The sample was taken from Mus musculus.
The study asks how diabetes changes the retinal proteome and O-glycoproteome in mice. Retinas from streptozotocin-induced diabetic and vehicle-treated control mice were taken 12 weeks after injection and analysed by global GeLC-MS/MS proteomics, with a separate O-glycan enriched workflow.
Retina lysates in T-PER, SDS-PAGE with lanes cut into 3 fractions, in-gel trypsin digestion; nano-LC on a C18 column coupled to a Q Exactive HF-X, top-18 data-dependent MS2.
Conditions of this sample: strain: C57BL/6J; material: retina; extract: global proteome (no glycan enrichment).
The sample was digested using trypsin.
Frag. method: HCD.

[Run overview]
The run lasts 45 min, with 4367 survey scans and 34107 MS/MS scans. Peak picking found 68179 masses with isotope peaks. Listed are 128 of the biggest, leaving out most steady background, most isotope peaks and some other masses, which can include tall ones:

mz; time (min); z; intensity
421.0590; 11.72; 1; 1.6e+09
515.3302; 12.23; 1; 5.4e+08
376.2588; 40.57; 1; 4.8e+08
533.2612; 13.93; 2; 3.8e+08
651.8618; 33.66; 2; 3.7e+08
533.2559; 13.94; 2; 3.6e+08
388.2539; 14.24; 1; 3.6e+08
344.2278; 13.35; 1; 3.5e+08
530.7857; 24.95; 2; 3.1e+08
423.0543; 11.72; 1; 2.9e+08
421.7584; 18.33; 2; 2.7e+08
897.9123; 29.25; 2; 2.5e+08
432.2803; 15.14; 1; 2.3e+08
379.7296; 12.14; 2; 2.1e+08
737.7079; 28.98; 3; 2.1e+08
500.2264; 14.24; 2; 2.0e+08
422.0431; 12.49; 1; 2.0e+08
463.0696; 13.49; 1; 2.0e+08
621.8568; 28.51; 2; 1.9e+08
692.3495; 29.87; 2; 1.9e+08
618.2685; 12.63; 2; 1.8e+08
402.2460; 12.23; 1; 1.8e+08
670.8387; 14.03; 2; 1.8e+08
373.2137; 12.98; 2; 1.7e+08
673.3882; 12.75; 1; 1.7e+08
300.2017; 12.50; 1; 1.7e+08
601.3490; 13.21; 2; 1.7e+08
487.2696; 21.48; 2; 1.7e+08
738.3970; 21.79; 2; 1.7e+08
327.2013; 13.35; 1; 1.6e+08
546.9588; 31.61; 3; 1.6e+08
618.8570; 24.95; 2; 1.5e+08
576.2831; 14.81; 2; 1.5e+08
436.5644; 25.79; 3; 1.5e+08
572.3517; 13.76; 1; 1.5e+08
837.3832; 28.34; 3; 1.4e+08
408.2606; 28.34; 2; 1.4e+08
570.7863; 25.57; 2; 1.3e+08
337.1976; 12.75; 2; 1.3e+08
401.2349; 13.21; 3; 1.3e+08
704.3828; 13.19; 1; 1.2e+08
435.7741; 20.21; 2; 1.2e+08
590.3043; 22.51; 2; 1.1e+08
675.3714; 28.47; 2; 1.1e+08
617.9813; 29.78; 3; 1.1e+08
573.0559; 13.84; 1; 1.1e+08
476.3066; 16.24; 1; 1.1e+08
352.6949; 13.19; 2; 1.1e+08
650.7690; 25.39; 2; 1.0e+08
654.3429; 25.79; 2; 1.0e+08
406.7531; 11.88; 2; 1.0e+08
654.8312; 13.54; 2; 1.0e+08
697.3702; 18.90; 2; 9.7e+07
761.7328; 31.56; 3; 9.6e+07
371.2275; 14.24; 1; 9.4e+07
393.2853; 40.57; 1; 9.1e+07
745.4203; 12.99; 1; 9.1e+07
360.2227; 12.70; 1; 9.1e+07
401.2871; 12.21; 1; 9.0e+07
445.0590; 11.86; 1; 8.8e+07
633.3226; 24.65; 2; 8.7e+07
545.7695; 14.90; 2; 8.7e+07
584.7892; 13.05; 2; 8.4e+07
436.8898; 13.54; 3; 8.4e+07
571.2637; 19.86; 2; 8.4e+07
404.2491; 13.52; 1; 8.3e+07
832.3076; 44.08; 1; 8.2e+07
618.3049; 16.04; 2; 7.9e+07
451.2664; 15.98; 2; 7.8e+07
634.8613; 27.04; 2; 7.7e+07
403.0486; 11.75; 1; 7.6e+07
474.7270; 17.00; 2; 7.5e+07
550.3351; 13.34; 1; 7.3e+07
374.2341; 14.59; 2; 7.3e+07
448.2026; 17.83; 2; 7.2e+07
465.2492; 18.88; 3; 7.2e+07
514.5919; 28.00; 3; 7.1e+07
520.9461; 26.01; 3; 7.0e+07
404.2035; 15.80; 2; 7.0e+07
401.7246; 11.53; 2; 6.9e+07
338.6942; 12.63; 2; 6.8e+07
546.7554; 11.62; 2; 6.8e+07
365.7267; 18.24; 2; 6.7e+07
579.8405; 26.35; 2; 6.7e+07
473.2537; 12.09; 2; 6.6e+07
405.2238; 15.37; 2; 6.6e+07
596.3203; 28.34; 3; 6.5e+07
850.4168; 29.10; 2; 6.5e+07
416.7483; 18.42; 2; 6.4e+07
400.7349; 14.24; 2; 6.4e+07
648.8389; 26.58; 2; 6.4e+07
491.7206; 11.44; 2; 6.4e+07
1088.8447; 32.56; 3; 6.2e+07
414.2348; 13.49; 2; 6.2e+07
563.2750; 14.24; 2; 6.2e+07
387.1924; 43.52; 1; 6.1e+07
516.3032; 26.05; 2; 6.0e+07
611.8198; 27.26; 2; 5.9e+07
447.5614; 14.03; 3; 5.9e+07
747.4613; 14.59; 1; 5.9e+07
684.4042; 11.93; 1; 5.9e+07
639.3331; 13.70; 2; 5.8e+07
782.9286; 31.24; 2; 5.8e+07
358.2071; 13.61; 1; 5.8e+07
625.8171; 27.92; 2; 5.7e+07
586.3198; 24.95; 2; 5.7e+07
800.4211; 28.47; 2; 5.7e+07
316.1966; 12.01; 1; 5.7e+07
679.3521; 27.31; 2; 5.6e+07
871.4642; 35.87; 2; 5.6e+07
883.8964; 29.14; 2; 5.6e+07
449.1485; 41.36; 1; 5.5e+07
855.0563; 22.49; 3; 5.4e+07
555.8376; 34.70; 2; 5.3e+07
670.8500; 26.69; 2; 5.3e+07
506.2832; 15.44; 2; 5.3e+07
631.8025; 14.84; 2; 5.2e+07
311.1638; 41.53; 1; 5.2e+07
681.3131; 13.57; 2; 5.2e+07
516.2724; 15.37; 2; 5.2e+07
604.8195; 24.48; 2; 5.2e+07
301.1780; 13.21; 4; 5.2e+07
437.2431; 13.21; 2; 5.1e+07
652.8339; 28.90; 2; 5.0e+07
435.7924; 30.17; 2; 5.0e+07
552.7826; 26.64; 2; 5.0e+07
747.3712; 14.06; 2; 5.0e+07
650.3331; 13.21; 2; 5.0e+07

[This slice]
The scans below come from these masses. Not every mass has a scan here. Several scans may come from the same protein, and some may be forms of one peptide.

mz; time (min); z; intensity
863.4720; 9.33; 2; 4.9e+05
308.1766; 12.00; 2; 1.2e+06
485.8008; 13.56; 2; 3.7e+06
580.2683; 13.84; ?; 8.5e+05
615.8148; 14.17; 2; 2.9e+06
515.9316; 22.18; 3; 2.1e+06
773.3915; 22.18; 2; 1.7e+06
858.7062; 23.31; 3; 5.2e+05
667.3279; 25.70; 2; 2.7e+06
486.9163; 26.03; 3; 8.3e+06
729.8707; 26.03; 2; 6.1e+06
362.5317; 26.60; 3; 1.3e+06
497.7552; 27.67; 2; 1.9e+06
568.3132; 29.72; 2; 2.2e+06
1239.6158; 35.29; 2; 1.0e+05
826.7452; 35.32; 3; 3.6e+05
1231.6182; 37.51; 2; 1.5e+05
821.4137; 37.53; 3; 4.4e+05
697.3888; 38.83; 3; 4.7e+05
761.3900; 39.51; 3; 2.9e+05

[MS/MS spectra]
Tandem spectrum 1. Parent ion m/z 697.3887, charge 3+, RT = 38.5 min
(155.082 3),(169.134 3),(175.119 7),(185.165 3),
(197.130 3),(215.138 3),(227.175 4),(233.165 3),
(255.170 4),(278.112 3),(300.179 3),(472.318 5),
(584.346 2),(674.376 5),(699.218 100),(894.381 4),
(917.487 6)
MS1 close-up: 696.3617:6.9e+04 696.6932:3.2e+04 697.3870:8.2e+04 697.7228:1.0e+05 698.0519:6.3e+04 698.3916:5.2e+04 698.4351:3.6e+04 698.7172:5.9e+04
Leading candidate: unidentified

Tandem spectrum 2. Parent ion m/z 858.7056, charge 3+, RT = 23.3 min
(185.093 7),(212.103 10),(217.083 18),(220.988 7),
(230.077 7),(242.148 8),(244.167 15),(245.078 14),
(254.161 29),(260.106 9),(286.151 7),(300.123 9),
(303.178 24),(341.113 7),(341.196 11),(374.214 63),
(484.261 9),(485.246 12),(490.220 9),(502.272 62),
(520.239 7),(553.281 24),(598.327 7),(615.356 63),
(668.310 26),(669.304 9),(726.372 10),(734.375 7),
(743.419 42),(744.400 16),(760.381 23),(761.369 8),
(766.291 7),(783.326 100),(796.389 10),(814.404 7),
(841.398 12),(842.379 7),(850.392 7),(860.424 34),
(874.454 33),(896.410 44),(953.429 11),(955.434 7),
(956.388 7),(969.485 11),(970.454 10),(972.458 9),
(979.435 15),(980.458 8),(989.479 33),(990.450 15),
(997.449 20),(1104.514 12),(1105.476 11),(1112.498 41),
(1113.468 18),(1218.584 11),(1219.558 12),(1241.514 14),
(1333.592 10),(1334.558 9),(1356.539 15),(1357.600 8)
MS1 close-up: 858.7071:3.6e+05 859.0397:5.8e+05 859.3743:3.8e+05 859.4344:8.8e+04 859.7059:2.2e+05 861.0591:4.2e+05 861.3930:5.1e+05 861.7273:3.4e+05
Leading candidate: RPSPDDDLTDEDNDDMQLQAQR, 99%
Protein: E3 ubiquitin-protein ligase NEDD4 (Nedd4, P46935)
Assignments: 185.093 internal PS; 217.083 internal TD; 230.077 internal DN; 242.148 internal QL; 245.078 internal DE; 254.161 b(2)+; 260.106 internal MQ; 286.151 y(2)-NH3+; 303.178 y(2)+; 341.196 b(3)+; 374.214 y(3)+; 484.261 y(4)-H2O+; 485.246 y(4)-NH3+; 490.220 b(9)-H2O++; 502.272 y(4)+; 553.281 b(5)+; 598.327 y(5)-NH3+; 615.356 y(5)+; 668.310 b(6)+; 743.419 y(6)+; 766.291 b(7)-NH3+; 783.326 b(7)+; 874.454 y(7)+; 896.410 b(8)+; 972.458 y(8)-NH3+; 979.435 b(9)-H2O+; 989.479 y(8)+; 997.449 b(9)+; 1104.514 y(9)+; 1112.498 b(10)+; 1241.514 b(11)+; 1333.592 y(11)+; 1356.539 b(12)+

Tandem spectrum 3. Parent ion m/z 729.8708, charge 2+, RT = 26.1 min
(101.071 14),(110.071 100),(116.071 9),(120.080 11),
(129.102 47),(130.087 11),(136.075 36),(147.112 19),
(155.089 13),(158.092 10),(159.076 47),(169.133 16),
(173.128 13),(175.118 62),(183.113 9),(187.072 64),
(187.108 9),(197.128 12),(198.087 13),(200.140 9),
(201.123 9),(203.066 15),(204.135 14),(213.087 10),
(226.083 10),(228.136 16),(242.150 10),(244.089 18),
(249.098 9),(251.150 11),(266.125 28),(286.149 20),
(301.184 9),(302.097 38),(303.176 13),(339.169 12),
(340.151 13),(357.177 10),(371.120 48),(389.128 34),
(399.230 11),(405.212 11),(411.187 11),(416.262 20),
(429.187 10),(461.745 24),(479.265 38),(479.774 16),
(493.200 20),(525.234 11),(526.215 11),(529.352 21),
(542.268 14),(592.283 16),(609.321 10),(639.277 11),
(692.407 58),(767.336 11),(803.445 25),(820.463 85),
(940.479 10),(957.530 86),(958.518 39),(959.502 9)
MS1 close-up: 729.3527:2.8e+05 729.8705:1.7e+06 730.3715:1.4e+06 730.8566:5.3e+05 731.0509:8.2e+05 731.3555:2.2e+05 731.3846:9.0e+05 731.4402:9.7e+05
Leading candidate: DADSIHQYLLQR, 99%
Protein: Puromycin-sensitive aminopeptidase (Npepps, Q11011)
Assignments: 101.071 Q immonium; 110.071 H immonium; 136.075 Y immonium; 158.092 y(1)-NH3+; 159.076 a(2)+; 173.128 internal SI-CO; 175.118 y(1)+; 183.113 internal SI-H2O; 187.072 b(2)+; 201.123 internal SI; 203.066 internal DS; 242.150 internal LQ; 251.150 internal IH; 266.125 internal HQ; 286.149 y(2)-NH3+; 302.097 b(3)+; 303.176 y(2)+; 371.120 b(4)-H2O+; 389.128 b(4)+; 399.230 y(3)-NH3+; 405.212 internal QYL; 416.262 y(3)+; 429.187 internal HQY; 479.265 y(7)++; 529.352 y(4)+; 542.268 internal IHQY; 639.277 b(6)+; 692.407 y(5)+; 767.336 b(7)+; 803.445 y(6)-NH3+; 820.463 y(6)+; 957.530 y(7)+

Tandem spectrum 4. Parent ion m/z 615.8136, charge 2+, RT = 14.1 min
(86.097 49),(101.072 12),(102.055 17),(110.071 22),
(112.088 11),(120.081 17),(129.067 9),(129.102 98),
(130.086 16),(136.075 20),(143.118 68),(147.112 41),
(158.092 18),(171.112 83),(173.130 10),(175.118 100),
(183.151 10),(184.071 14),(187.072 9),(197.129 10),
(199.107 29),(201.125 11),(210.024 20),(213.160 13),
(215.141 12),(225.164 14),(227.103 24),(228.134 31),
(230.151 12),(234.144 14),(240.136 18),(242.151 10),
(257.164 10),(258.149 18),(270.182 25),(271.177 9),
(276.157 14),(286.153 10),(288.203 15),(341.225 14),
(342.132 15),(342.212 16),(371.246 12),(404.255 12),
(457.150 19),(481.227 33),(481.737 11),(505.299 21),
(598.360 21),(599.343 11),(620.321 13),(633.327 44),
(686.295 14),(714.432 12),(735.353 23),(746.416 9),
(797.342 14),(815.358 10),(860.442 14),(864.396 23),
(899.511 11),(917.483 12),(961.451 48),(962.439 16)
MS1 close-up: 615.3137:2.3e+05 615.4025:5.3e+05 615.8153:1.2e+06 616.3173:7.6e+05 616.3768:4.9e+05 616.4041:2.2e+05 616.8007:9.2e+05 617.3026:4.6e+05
Leading candidate: GLVPEDDTKEK, 99%
Protein: Splicing factor 3A subunit 1 (Sf3a1, Q8K4Z5)
Assignments: 86.097 L/I immonium; 102.055 E immonium; 129.102 y(1)-H2O+; 130.086 y(1)-NH3+; 143.118 a(2)+; 147.112 y(1)+; 171.112 b(2)+; 258.149 y(2)-H2O+; 270.182 b(3)+; 276.157 y(2)+; 342.132 internal PED; 404.255 y(3)+; 481.227 y(8)++; 505.299 y(4)+; 620.321 y(5)+; 686.295 internal PEDDTK; 735.353 y(6)+; 864.396 y(7)+; 961.451 y(8)+

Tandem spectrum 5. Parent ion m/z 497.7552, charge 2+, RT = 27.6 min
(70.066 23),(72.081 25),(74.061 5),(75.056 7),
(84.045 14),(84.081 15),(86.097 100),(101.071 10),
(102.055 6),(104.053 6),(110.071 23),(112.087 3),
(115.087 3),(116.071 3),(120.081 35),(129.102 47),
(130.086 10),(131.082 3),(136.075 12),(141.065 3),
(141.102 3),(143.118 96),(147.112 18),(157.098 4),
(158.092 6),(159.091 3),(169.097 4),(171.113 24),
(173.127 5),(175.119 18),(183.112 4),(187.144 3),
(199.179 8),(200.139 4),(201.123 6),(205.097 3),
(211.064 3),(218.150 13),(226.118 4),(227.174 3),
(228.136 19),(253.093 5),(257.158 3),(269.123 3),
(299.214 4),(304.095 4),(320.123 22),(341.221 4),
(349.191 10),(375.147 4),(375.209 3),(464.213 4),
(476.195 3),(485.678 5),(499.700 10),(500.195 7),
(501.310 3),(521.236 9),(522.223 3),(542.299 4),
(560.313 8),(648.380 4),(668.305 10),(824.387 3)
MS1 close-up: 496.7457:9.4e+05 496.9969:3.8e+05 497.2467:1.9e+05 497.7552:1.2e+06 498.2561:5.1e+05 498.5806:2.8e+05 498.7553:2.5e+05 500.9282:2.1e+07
Leading candidate: GIGVFGDMAK, 99%
Protein: Methionine--tRNA ligase, cytoplasmic (Mars1, Q68FL6)
Assignments: 72.081 V immonium; 84.081 K-NH3 immonium; 86.097 L/I immonium; 104.053 M immonium; 120.081 F immonium; 129.102 y(1)-H2O+; 130.086 y(1)-NH3+; 143.118 a(2)+; 147.112 y(1)+; 157.098 internal GV; 171.113 b(2)+; 200.139 a(3)+; 201.123 y(2)-NH3+; 205.097 internal FG; 218.150 y(2)+; 228.136 b(3)+; 304.095 internal GDM; 320.123 internal FGD; 349.191 y(3)+; 464.213 y(4)+; 521.236 y(5)+; 668.305 y(6)+; 824.387 y(8)+

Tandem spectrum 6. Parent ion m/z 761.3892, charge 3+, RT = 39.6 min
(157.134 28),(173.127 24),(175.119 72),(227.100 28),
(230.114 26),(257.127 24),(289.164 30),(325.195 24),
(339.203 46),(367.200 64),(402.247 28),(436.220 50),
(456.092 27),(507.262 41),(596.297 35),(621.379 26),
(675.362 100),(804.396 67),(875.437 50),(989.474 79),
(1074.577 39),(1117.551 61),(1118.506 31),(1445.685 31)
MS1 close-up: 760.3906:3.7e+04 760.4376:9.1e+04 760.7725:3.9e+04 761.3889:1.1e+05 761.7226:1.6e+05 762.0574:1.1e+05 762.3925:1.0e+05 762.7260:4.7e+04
Leading candidate: [-17.0265]-QAALSAALQQSLQNAESWINR, 99%
Protein: Disco-interacting protein 2 homolog B (Dip2b, Q3UH60)
Assignments: 175.119 y(1)+; 230.114 internal SAA; 257.127 internal QQ; 289.164 y(2)+; 339.203 a(4)+; 367.200 b(4)+; 402.247 y(3)+; 436.220 b(5)-H2O+; 507.262 b(6)-H2O+; 596.297 b(7)+; 675.362 y(5)+; 804.396 y(6)+; 875.437 y(7)+; 989.474 y(8)+; 1117.551 y(9)+; 1445.685 y(12)+

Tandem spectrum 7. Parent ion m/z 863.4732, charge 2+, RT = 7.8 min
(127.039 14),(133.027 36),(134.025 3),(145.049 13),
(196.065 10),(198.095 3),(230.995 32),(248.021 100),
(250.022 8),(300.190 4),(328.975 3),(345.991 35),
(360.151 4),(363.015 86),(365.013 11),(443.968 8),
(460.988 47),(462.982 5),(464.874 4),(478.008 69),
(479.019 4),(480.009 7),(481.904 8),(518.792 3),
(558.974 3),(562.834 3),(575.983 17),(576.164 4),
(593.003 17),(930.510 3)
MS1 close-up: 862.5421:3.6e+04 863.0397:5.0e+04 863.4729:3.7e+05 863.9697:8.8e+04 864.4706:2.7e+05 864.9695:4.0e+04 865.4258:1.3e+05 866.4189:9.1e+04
Leading candidate: unassigned

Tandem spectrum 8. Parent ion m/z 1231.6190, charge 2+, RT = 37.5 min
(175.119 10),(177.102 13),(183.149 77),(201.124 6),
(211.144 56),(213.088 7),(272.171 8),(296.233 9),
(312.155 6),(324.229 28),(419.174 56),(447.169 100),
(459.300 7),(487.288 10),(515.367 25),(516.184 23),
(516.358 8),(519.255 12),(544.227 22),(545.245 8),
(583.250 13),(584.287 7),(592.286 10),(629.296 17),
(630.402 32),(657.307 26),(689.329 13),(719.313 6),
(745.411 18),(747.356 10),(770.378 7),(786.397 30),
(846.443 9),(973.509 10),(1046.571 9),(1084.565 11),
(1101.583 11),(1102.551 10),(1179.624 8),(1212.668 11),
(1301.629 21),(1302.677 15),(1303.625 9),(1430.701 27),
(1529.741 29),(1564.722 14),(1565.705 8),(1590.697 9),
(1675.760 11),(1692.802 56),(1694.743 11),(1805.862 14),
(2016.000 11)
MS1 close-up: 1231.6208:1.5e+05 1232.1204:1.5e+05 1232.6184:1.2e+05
Leading candidate: [-17.0265]-QMGFPLIYVEAEQVEDDRVLK, 90%
Protein: Puromycin-sensitive aminopeptidase (Npepps, Q11011)
Assignments: 324.229 internal PLI; 419.174 a(4)+; 447.169 b(4)+; 487.288 internal PLIY; 515.367 y(4)+; 544.227 b(5)+; 630.402 y(5)+; 657.307 b(6)+; 745.411 y(6)+; 770.378 b(7)+; 1084.565 y(9)-NH3+; 1101.583 y(9)+; 1430.701 y(12)+

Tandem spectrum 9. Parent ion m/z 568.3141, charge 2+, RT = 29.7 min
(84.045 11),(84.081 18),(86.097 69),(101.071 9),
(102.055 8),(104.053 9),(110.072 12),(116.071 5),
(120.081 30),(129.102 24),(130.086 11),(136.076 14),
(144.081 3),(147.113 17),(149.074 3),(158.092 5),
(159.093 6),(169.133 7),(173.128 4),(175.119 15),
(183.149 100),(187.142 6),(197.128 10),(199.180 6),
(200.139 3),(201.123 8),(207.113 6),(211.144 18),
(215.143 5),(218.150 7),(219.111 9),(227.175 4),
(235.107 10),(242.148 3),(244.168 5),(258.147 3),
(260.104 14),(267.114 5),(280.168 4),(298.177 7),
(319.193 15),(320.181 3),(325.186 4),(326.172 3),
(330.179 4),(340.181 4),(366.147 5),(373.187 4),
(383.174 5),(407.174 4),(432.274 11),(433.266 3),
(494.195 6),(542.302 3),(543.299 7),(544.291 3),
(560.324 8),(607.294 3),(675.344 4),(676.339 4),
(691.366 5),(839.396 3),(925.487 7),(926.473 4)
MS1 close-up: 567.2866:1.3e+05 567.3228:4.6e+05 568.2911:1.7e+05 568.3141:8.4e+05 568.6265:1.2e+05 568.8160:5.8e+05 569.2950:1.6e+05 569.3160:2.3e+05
Leading candidate: PISFMQLTAK, 99%
Protein: Coatomer subunit beta (Copb1, Q9JIF7)
Assignments: 84.045 Q-NH3 immonium; 84.081 K-NH3 immonium; 86.097 L/I immonium; 101.071 Q immonium; 104.053 M immonium; 120.081 F immonium; 129.102 y(1)-H2O+; 130.086 y(1)-NH3+; 147.113 y(1)+; 183.149 a(2)+; 200.139 y(2)-H2O+; 201.123 y(2)-NH3+; 207.113 internal SF-CO; 211.144 b(2)+; 218.150 y(2)+; 235.107 internal SF; 242.148 internal QL; 260.104 internal MQ; 280.168 b(3)-H2O+; 298.177 b(3)+; 319.193 y(3)+; 366.147 internal SFM; 407.174 internal FMQ; 432.274 y(4)+; 925.487 y(8)+

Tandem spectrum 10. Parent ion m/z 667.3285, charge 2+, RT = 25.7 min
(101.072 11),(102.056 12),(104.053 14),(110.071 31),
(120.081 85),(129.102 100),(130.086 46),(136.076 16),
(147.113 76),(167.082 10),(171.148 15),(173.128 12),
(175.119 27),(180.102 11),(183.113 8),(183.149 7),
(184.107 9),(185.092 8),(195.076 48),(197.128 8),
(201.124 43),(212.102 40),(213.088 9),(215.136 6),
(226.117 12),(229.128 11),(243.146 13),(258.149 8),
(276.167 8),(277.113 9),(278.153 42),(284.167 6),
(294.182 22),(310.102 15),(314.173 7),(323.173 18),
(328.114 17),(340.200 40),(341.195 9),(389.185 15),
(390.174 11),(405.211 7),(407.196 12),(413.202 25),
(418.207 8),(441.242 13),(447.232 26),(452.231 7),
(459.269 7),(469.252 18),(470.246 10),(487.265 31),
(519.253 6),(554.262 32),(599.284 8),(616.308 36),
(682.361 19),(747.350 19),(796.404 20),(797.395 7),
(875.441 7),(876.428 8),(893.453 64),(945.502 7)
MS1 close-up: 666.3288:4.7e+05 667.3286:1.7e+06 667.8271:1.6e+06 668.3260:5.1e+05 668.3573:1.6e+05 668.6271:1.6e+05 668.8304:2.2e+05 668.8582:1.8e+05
Leading candidate: [-17.0265]-QTDIPNKFEMK, 99%
Protein: E3 ubiquitin-protein ligase NEDD4 (Nedd4, P46935)
Assignments: 101.072 Q immonium; 102.056 E immonium; 104.053 M immonium; 120.081 F immonium; 129.102 y(1)-H2O+; 130.086 y(1)-NH3+; 147.113 y(1)+; 184.107 internal PN-CO; 185.092 a(2)+; 195.076 b(2)-H2O+; 212.102 internal PN; 213.088 b(2)+; 243.146 internal NK; 278.153 y(2)+; 310.102 b(3)-H2O+; 328.114 b(3)+; 340.200 internal PNK; 389.185 y(3)-H2O+; 390.174 y(3)-NH3+; 405.211 internal KFE; 407.196 y(3)+; 447.232 y(7)++; 487.265 internal PNKF; 519.253 internal NKFE; 554.262 y(4)+; 616.308 internal PNKFE; 682.361 y(5)+; 747.350 internal PNKFEM; 796.404 y(6)+; 875.441 y(7)-H2O+; 876.428 y(7)-NH3+; 893.453 y(7)+

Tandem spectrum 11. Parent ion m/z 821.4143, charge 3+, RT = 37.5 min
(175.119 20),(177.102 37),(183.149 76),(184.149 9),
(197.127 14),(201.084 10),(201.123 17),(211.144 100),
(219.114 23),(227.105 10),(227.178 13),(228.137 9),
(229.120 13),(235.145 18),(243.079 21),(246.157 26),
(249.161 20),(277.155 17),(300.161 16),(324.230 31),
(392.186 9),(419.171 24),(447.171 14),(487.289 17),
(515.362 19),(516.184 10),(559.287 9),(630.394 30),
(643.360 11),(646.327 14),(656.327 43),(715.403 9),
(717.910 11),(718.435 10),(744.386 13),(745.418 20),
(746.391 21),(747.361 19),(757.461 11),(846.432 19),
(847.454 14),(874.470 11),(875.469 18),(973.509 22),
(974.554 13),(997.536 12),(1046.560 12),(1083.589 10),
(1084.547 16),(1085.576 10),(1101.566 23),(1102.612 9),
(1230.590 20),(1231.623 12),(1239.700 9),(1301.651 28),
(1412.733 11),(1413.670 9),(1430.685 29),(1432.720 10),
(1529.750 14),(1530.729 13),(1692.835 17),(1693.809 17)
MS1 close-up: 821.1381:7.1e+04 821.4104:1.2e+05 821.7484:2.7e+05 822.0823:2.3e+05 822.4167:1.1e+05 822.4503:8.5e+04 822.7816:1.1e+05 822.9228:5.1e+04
Same neutral mass as scan 8, in a different charge state and at about the same time. The peaks in common include that scan's b(4)+, y(4)+, y(5)+, y(6)+ and y(12)+.
Leading candidate: [-17.0265]-QMGFPLIYVEAEQVEDDRVLK, 90%
Protein: Puromycin-sensitive aminopeptidase (Npepps, Q11011)
Assignments: 243.079 b(2)+; 324.230 internal PLI; 419.171 a(4)+; 447.171 b(4)+; 487.289 internal PLIY; 515.362 y(4)+; 630.394 y(5)+; 715.403 internal PLIYVE; 745.418 y(6)+; 874.470 y(7)+; 1083.589 y(9)-H2O+; 1084.547 y(9)-NH3+; 1101.566 y(19)-H2O++; 1301.651 y(11)+; 1413.670 y(12)-NH3+; 1430.685 y(12)+; 1692.835 y(14)+

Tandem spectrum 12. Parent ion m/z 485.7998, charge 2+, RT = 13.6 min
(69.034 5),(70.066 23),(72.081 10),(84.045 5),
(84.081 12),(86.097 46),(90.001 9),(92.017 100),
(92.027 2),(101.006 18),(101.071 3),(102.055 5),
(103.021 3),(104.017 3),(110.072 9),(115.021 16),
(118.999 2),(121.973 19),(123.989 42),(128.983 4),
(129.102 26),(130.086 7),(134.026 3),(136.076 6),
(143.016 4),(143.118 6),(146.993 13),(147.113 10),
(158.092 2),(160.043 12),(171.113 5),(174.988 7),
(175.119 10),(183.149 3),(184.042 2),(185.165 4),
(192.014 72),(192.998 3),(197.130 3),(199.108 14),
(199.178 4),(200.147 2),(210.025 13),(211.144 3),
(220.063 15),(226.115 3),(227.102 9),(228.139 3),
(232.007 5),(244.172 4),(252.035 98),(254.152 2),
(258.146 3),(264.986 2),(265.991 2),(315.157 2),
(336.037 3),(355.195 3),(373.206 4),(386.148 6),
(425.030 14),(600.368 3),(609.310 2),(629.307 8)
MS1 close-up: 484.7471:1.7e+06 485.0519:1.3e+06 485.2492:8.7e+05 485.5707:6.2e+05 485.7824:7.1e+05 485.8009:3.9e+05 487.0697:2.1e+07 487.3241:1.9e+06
Leading candidate: unknown

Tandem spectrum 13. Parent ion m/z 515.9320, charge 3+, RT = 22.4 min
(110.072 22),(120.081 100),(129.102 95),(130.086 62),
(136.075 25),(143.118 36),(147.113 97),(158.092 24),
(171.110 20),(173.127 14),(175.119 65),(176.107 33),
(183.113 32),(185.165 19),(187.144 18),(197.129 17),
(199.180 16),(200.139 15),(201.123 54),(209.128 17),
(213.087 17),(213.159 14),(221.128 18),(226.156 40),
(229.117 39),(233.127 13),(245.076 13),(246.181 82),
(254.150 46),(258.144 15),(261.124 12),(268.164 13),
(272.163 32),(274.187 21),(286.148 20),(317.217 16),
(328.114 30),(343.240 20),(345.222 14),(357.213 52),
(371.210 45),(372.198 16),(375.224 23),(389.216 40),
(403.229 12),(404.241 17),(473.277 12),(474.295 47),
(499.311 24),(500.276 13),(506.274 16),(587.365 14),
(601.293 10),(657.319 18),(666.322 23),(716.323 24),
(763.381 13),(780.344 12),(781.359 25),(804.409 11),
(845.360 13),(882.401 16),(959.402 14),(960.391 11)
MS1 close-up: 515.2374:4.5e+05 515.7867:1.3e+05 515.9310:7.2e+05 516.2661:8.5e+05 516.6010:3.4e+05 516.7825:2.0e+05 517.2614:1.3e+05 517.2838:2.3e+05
Leading candidate: KPYPDDENLVEVK, 99%
Protein: Puromycin-sensitive aminopeptidase (Npepps, Q11011)
Assignments: 129.102 y(1)-H2O+; 130.086 y(1)-NH3+; 136.075 Y immonium; 147.113 y(1)+; 209.128 b(2)-NH3+; 226.156 b(2)+; 246.181 y(2)+; 328.114 internal PDD; 357.213 y(3)-H2O+; 371.210 b(3)-H2O+; 372.198 b(3)-NH3+; 375.224 y(3)+; 389.216 b(3)+; 474.295 y(4)+; 587.365 y(5)+; 601.293 b(5)+; 716.323 b(6)+; 845.360 b(7)+; 959.402 b(8)+

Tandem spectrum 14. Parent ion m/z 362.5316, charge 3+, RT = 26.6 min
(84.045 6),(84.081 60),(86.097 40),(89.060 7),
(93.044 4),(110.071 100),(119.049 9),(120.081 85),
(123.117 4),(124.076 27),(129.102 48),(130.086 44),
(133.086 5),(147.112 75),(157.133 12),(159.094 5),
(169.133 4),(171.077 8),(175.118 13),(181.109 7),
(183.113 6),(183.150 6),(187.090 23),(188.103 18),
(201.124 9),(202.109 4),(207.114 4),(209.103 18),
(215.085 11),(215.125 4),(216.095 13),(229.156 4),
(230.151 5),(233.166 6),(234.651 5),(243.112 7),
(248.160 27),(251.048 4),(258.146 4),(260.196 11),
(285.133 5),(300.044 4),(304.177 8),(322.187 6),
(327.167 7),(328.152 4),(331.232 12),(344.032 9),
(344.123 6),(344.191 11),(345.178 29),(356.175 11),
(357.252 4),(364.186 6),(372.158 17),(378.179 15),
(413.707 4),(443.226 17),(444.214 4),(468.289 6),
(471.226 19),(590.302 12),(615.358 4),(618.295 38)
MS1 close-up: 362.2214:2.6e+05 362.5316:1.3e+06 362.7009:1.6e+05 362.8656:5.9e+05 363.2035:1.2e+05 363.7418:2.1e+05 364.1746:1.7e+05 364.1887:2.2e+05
Leading candidate: M[+15.9949]LE[-18.0106]VFHAIK, 80%
Protein: Coatomer subunit beta (Copb1, Q9JIF7), if the peptide is right
Assignments: 84.081 K-NH3 immonium; 86.097 L/I immonium; 110.071 H immonium; 120.081 F immonium; 129.102 y(1)-H2O+; 130.086 y(1)-NH3+; 147.112 y(1)+; 181.109 internal HA-CO; 209.103 internal HA; 234.651 y(4)++; 243.112 b(2)-H2O+; 260.196 y(2)+; 285.133 internal FH; 322.187 internal HAI; 331.232 y(3)+; 372.158 b(3)+; 378.179 b(6)++; 468.289 y(4)+; 471.226 b(4)+; 590.302 a(5)+; 615.358 y(5)+; 618.295 b(5)+

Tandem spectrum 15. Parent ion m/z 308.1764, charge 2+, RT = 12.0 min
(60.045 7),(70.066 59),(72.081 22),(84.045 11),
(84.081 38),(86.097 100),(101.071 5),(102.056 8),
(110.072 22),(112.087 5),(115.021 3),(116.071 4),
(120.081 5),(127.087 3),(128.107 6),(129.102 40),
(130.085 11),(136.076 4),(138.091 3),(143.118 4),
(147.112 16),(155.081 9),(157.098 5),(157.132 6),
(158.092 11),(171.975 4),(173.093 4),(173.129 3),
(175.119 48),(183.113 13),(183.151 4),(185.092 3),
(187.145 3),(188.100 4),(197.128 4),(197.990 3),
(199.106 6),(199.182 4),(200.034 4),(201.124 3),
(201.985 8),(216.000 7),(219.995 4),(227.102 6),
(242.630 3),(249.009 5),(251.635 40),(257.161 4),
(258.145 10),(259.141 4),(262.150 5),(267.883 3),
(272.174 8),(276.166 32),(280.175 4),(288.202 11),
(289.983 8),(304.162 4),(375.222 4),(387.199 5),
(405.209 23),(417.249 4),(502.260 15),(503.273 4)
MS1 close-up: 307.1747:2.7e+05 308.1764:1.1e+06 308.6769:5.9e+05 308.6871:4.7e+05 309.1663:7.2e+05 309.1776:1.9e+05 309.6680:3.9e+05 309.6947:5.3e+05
Leading candidate: LSGPGGK, 80%
Protein: DnaJ homolog subfamily C member 7 (Dnajc7, A0A6I8MWX8), if the peptide is right
Assignments: 60.045 S immonium; 70.066 P immonium; 84.081 K-NH3 immonium; 86.097 L/I immonium; 129.102 y(1)-H2O+; 130.085 y(1)-NH3+; 147.112 y(1)+; 173.129 a(2)+; 183.113 b(2)-H2O+; 201.124 b(2)+; 242.630 y(6)-H2O++; 251.635 y(6)++; 258.145 b(3)+; 502.260 y(6)+

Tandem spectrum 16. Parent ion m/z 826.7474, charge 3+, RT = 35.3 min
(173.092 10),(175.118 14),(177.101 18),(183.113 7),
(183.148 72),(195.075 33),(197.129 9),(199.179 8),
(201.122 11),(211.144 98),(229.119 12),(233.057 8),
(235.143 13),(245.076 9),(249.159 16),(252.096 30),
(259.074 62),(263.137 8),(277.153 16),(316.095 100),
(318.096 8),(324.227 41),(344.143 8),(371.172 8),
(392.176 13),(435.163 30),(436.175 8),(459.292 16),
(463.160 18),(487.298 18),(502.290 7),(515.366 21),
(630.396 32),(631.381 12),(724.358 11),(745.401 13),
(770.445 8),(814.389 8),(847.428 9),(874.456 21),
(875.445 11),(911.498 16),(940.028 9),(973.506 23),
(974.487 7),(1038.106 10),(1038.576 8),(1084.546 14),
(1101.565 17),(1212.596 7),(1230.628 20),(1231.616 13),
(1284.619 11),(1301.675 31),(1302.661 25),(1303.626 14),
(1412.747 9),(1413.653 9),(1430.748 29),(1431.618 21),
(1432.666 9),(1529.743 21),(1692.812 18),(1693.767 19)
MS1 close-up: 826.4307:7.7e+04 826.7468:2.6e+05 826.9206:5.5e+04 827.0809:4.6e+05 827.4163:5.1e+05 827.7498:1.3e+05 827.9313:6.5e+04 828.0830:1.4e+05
Against scan 8, this peptide measures about 16.00 Da heavier. Recurring here: scan 8's y(4)+ and y(5)+. Shifted by that mass: scan 8's b(4)+ to 463.160.
Leading candidate: [-17.0265]-QM[+15.9949]GFPLIYVEAEQVEDDRVLK, 90%
Protein: Puromycin-sensitive aminopeptidase (Npepps, Q11011)
Assignments: 195.075 b(2)-CH4SO+; 252.096 b(3)-CH4SO+; 259.074 b(2)+; 316.095 b(3)+; 324.227 internal PLI; 344.143 internal VED; 463.160 b(4)+; 515.366 y(4)+; 630.396 y(5)+; 874.456 y(7)+; 1084.546 y(9)-NH3+; 1101.565 y(19)-H2O++; 1230.628 y(10)+; 1284.619 y(11)-NH3+; 1301.675 y(11)+; 1692.812 y(14)+

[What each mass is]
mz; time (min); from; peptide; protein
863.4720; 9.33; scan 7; not assigned; -
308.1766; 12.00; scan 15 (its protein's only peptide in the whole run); LSGPGGK (uncertain); Dnajc7, if the peptide is right (rests on one peptide)
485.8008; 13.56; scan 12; not assigned; -
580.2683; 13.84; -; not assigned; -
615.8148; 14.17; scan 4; GLVPEDDTKEK; Sf3a1
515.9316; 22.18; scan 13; KPYPDDENLVEVK; Npepps
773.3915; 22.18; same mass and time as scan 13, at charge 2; KPYPDDENLVEVK; Npepps
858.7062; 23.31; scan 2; RPSPDDDLTDEDNDDMQLQAQR; Nedd4
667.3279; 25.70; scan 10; [-17.0265]-QTDIPNKFEMK; Nedd4
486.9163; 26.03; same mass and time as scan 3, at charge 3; DADSIHQYLLQR; Npepps
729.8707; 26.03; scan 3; DADSIHQYLLQR; Npepps
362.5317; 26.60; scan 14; M[+15.9949]LE[-18.0106]VFHAIK (uncertain); Copb1, if the peptide is right
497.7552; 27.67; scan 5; GIGVFGDMAK; Mars1
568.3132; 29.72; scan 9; PISFMQLTAK; Copb1
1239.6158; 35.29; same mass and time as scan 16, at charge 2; [-17.0265]-QM[+15.9949]GFPLIYVEAEQVEDDRVLK; Npepps
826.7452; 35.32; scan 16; [-17.0265]-QM[+15.9949]GFPLIYVEAEQVEDDRVLK; Npepps
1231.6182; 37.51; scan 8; [-17.0265]-QMGFPLIYVEAEQVEDDRVLK; Npepps
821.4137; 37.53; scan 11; [-17.0265]-QMGFPLIYVEAEQVEDDRVLK; Npepps
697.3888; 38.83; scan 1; not assigned; -
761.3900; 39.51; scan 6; [-17.0265]-QAALSAALQQSLQNAESWINR; Dip2b

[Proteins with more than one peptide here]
- Scans 2 and 10: 2 peptides of E3 ubiquitin-protein ligase NEDD4 (Nedd4, P46935). These scans cover residues 279-300 and 523-533 of its 887 residues.
- Scans 3, 8, 11, 13 and 16: 3 peptides of Puromycin-sensitive aminopeptidase (Npepps, Q11011). These scans cover residues 223-235, 501-521 and 902-913 of its 920 residues.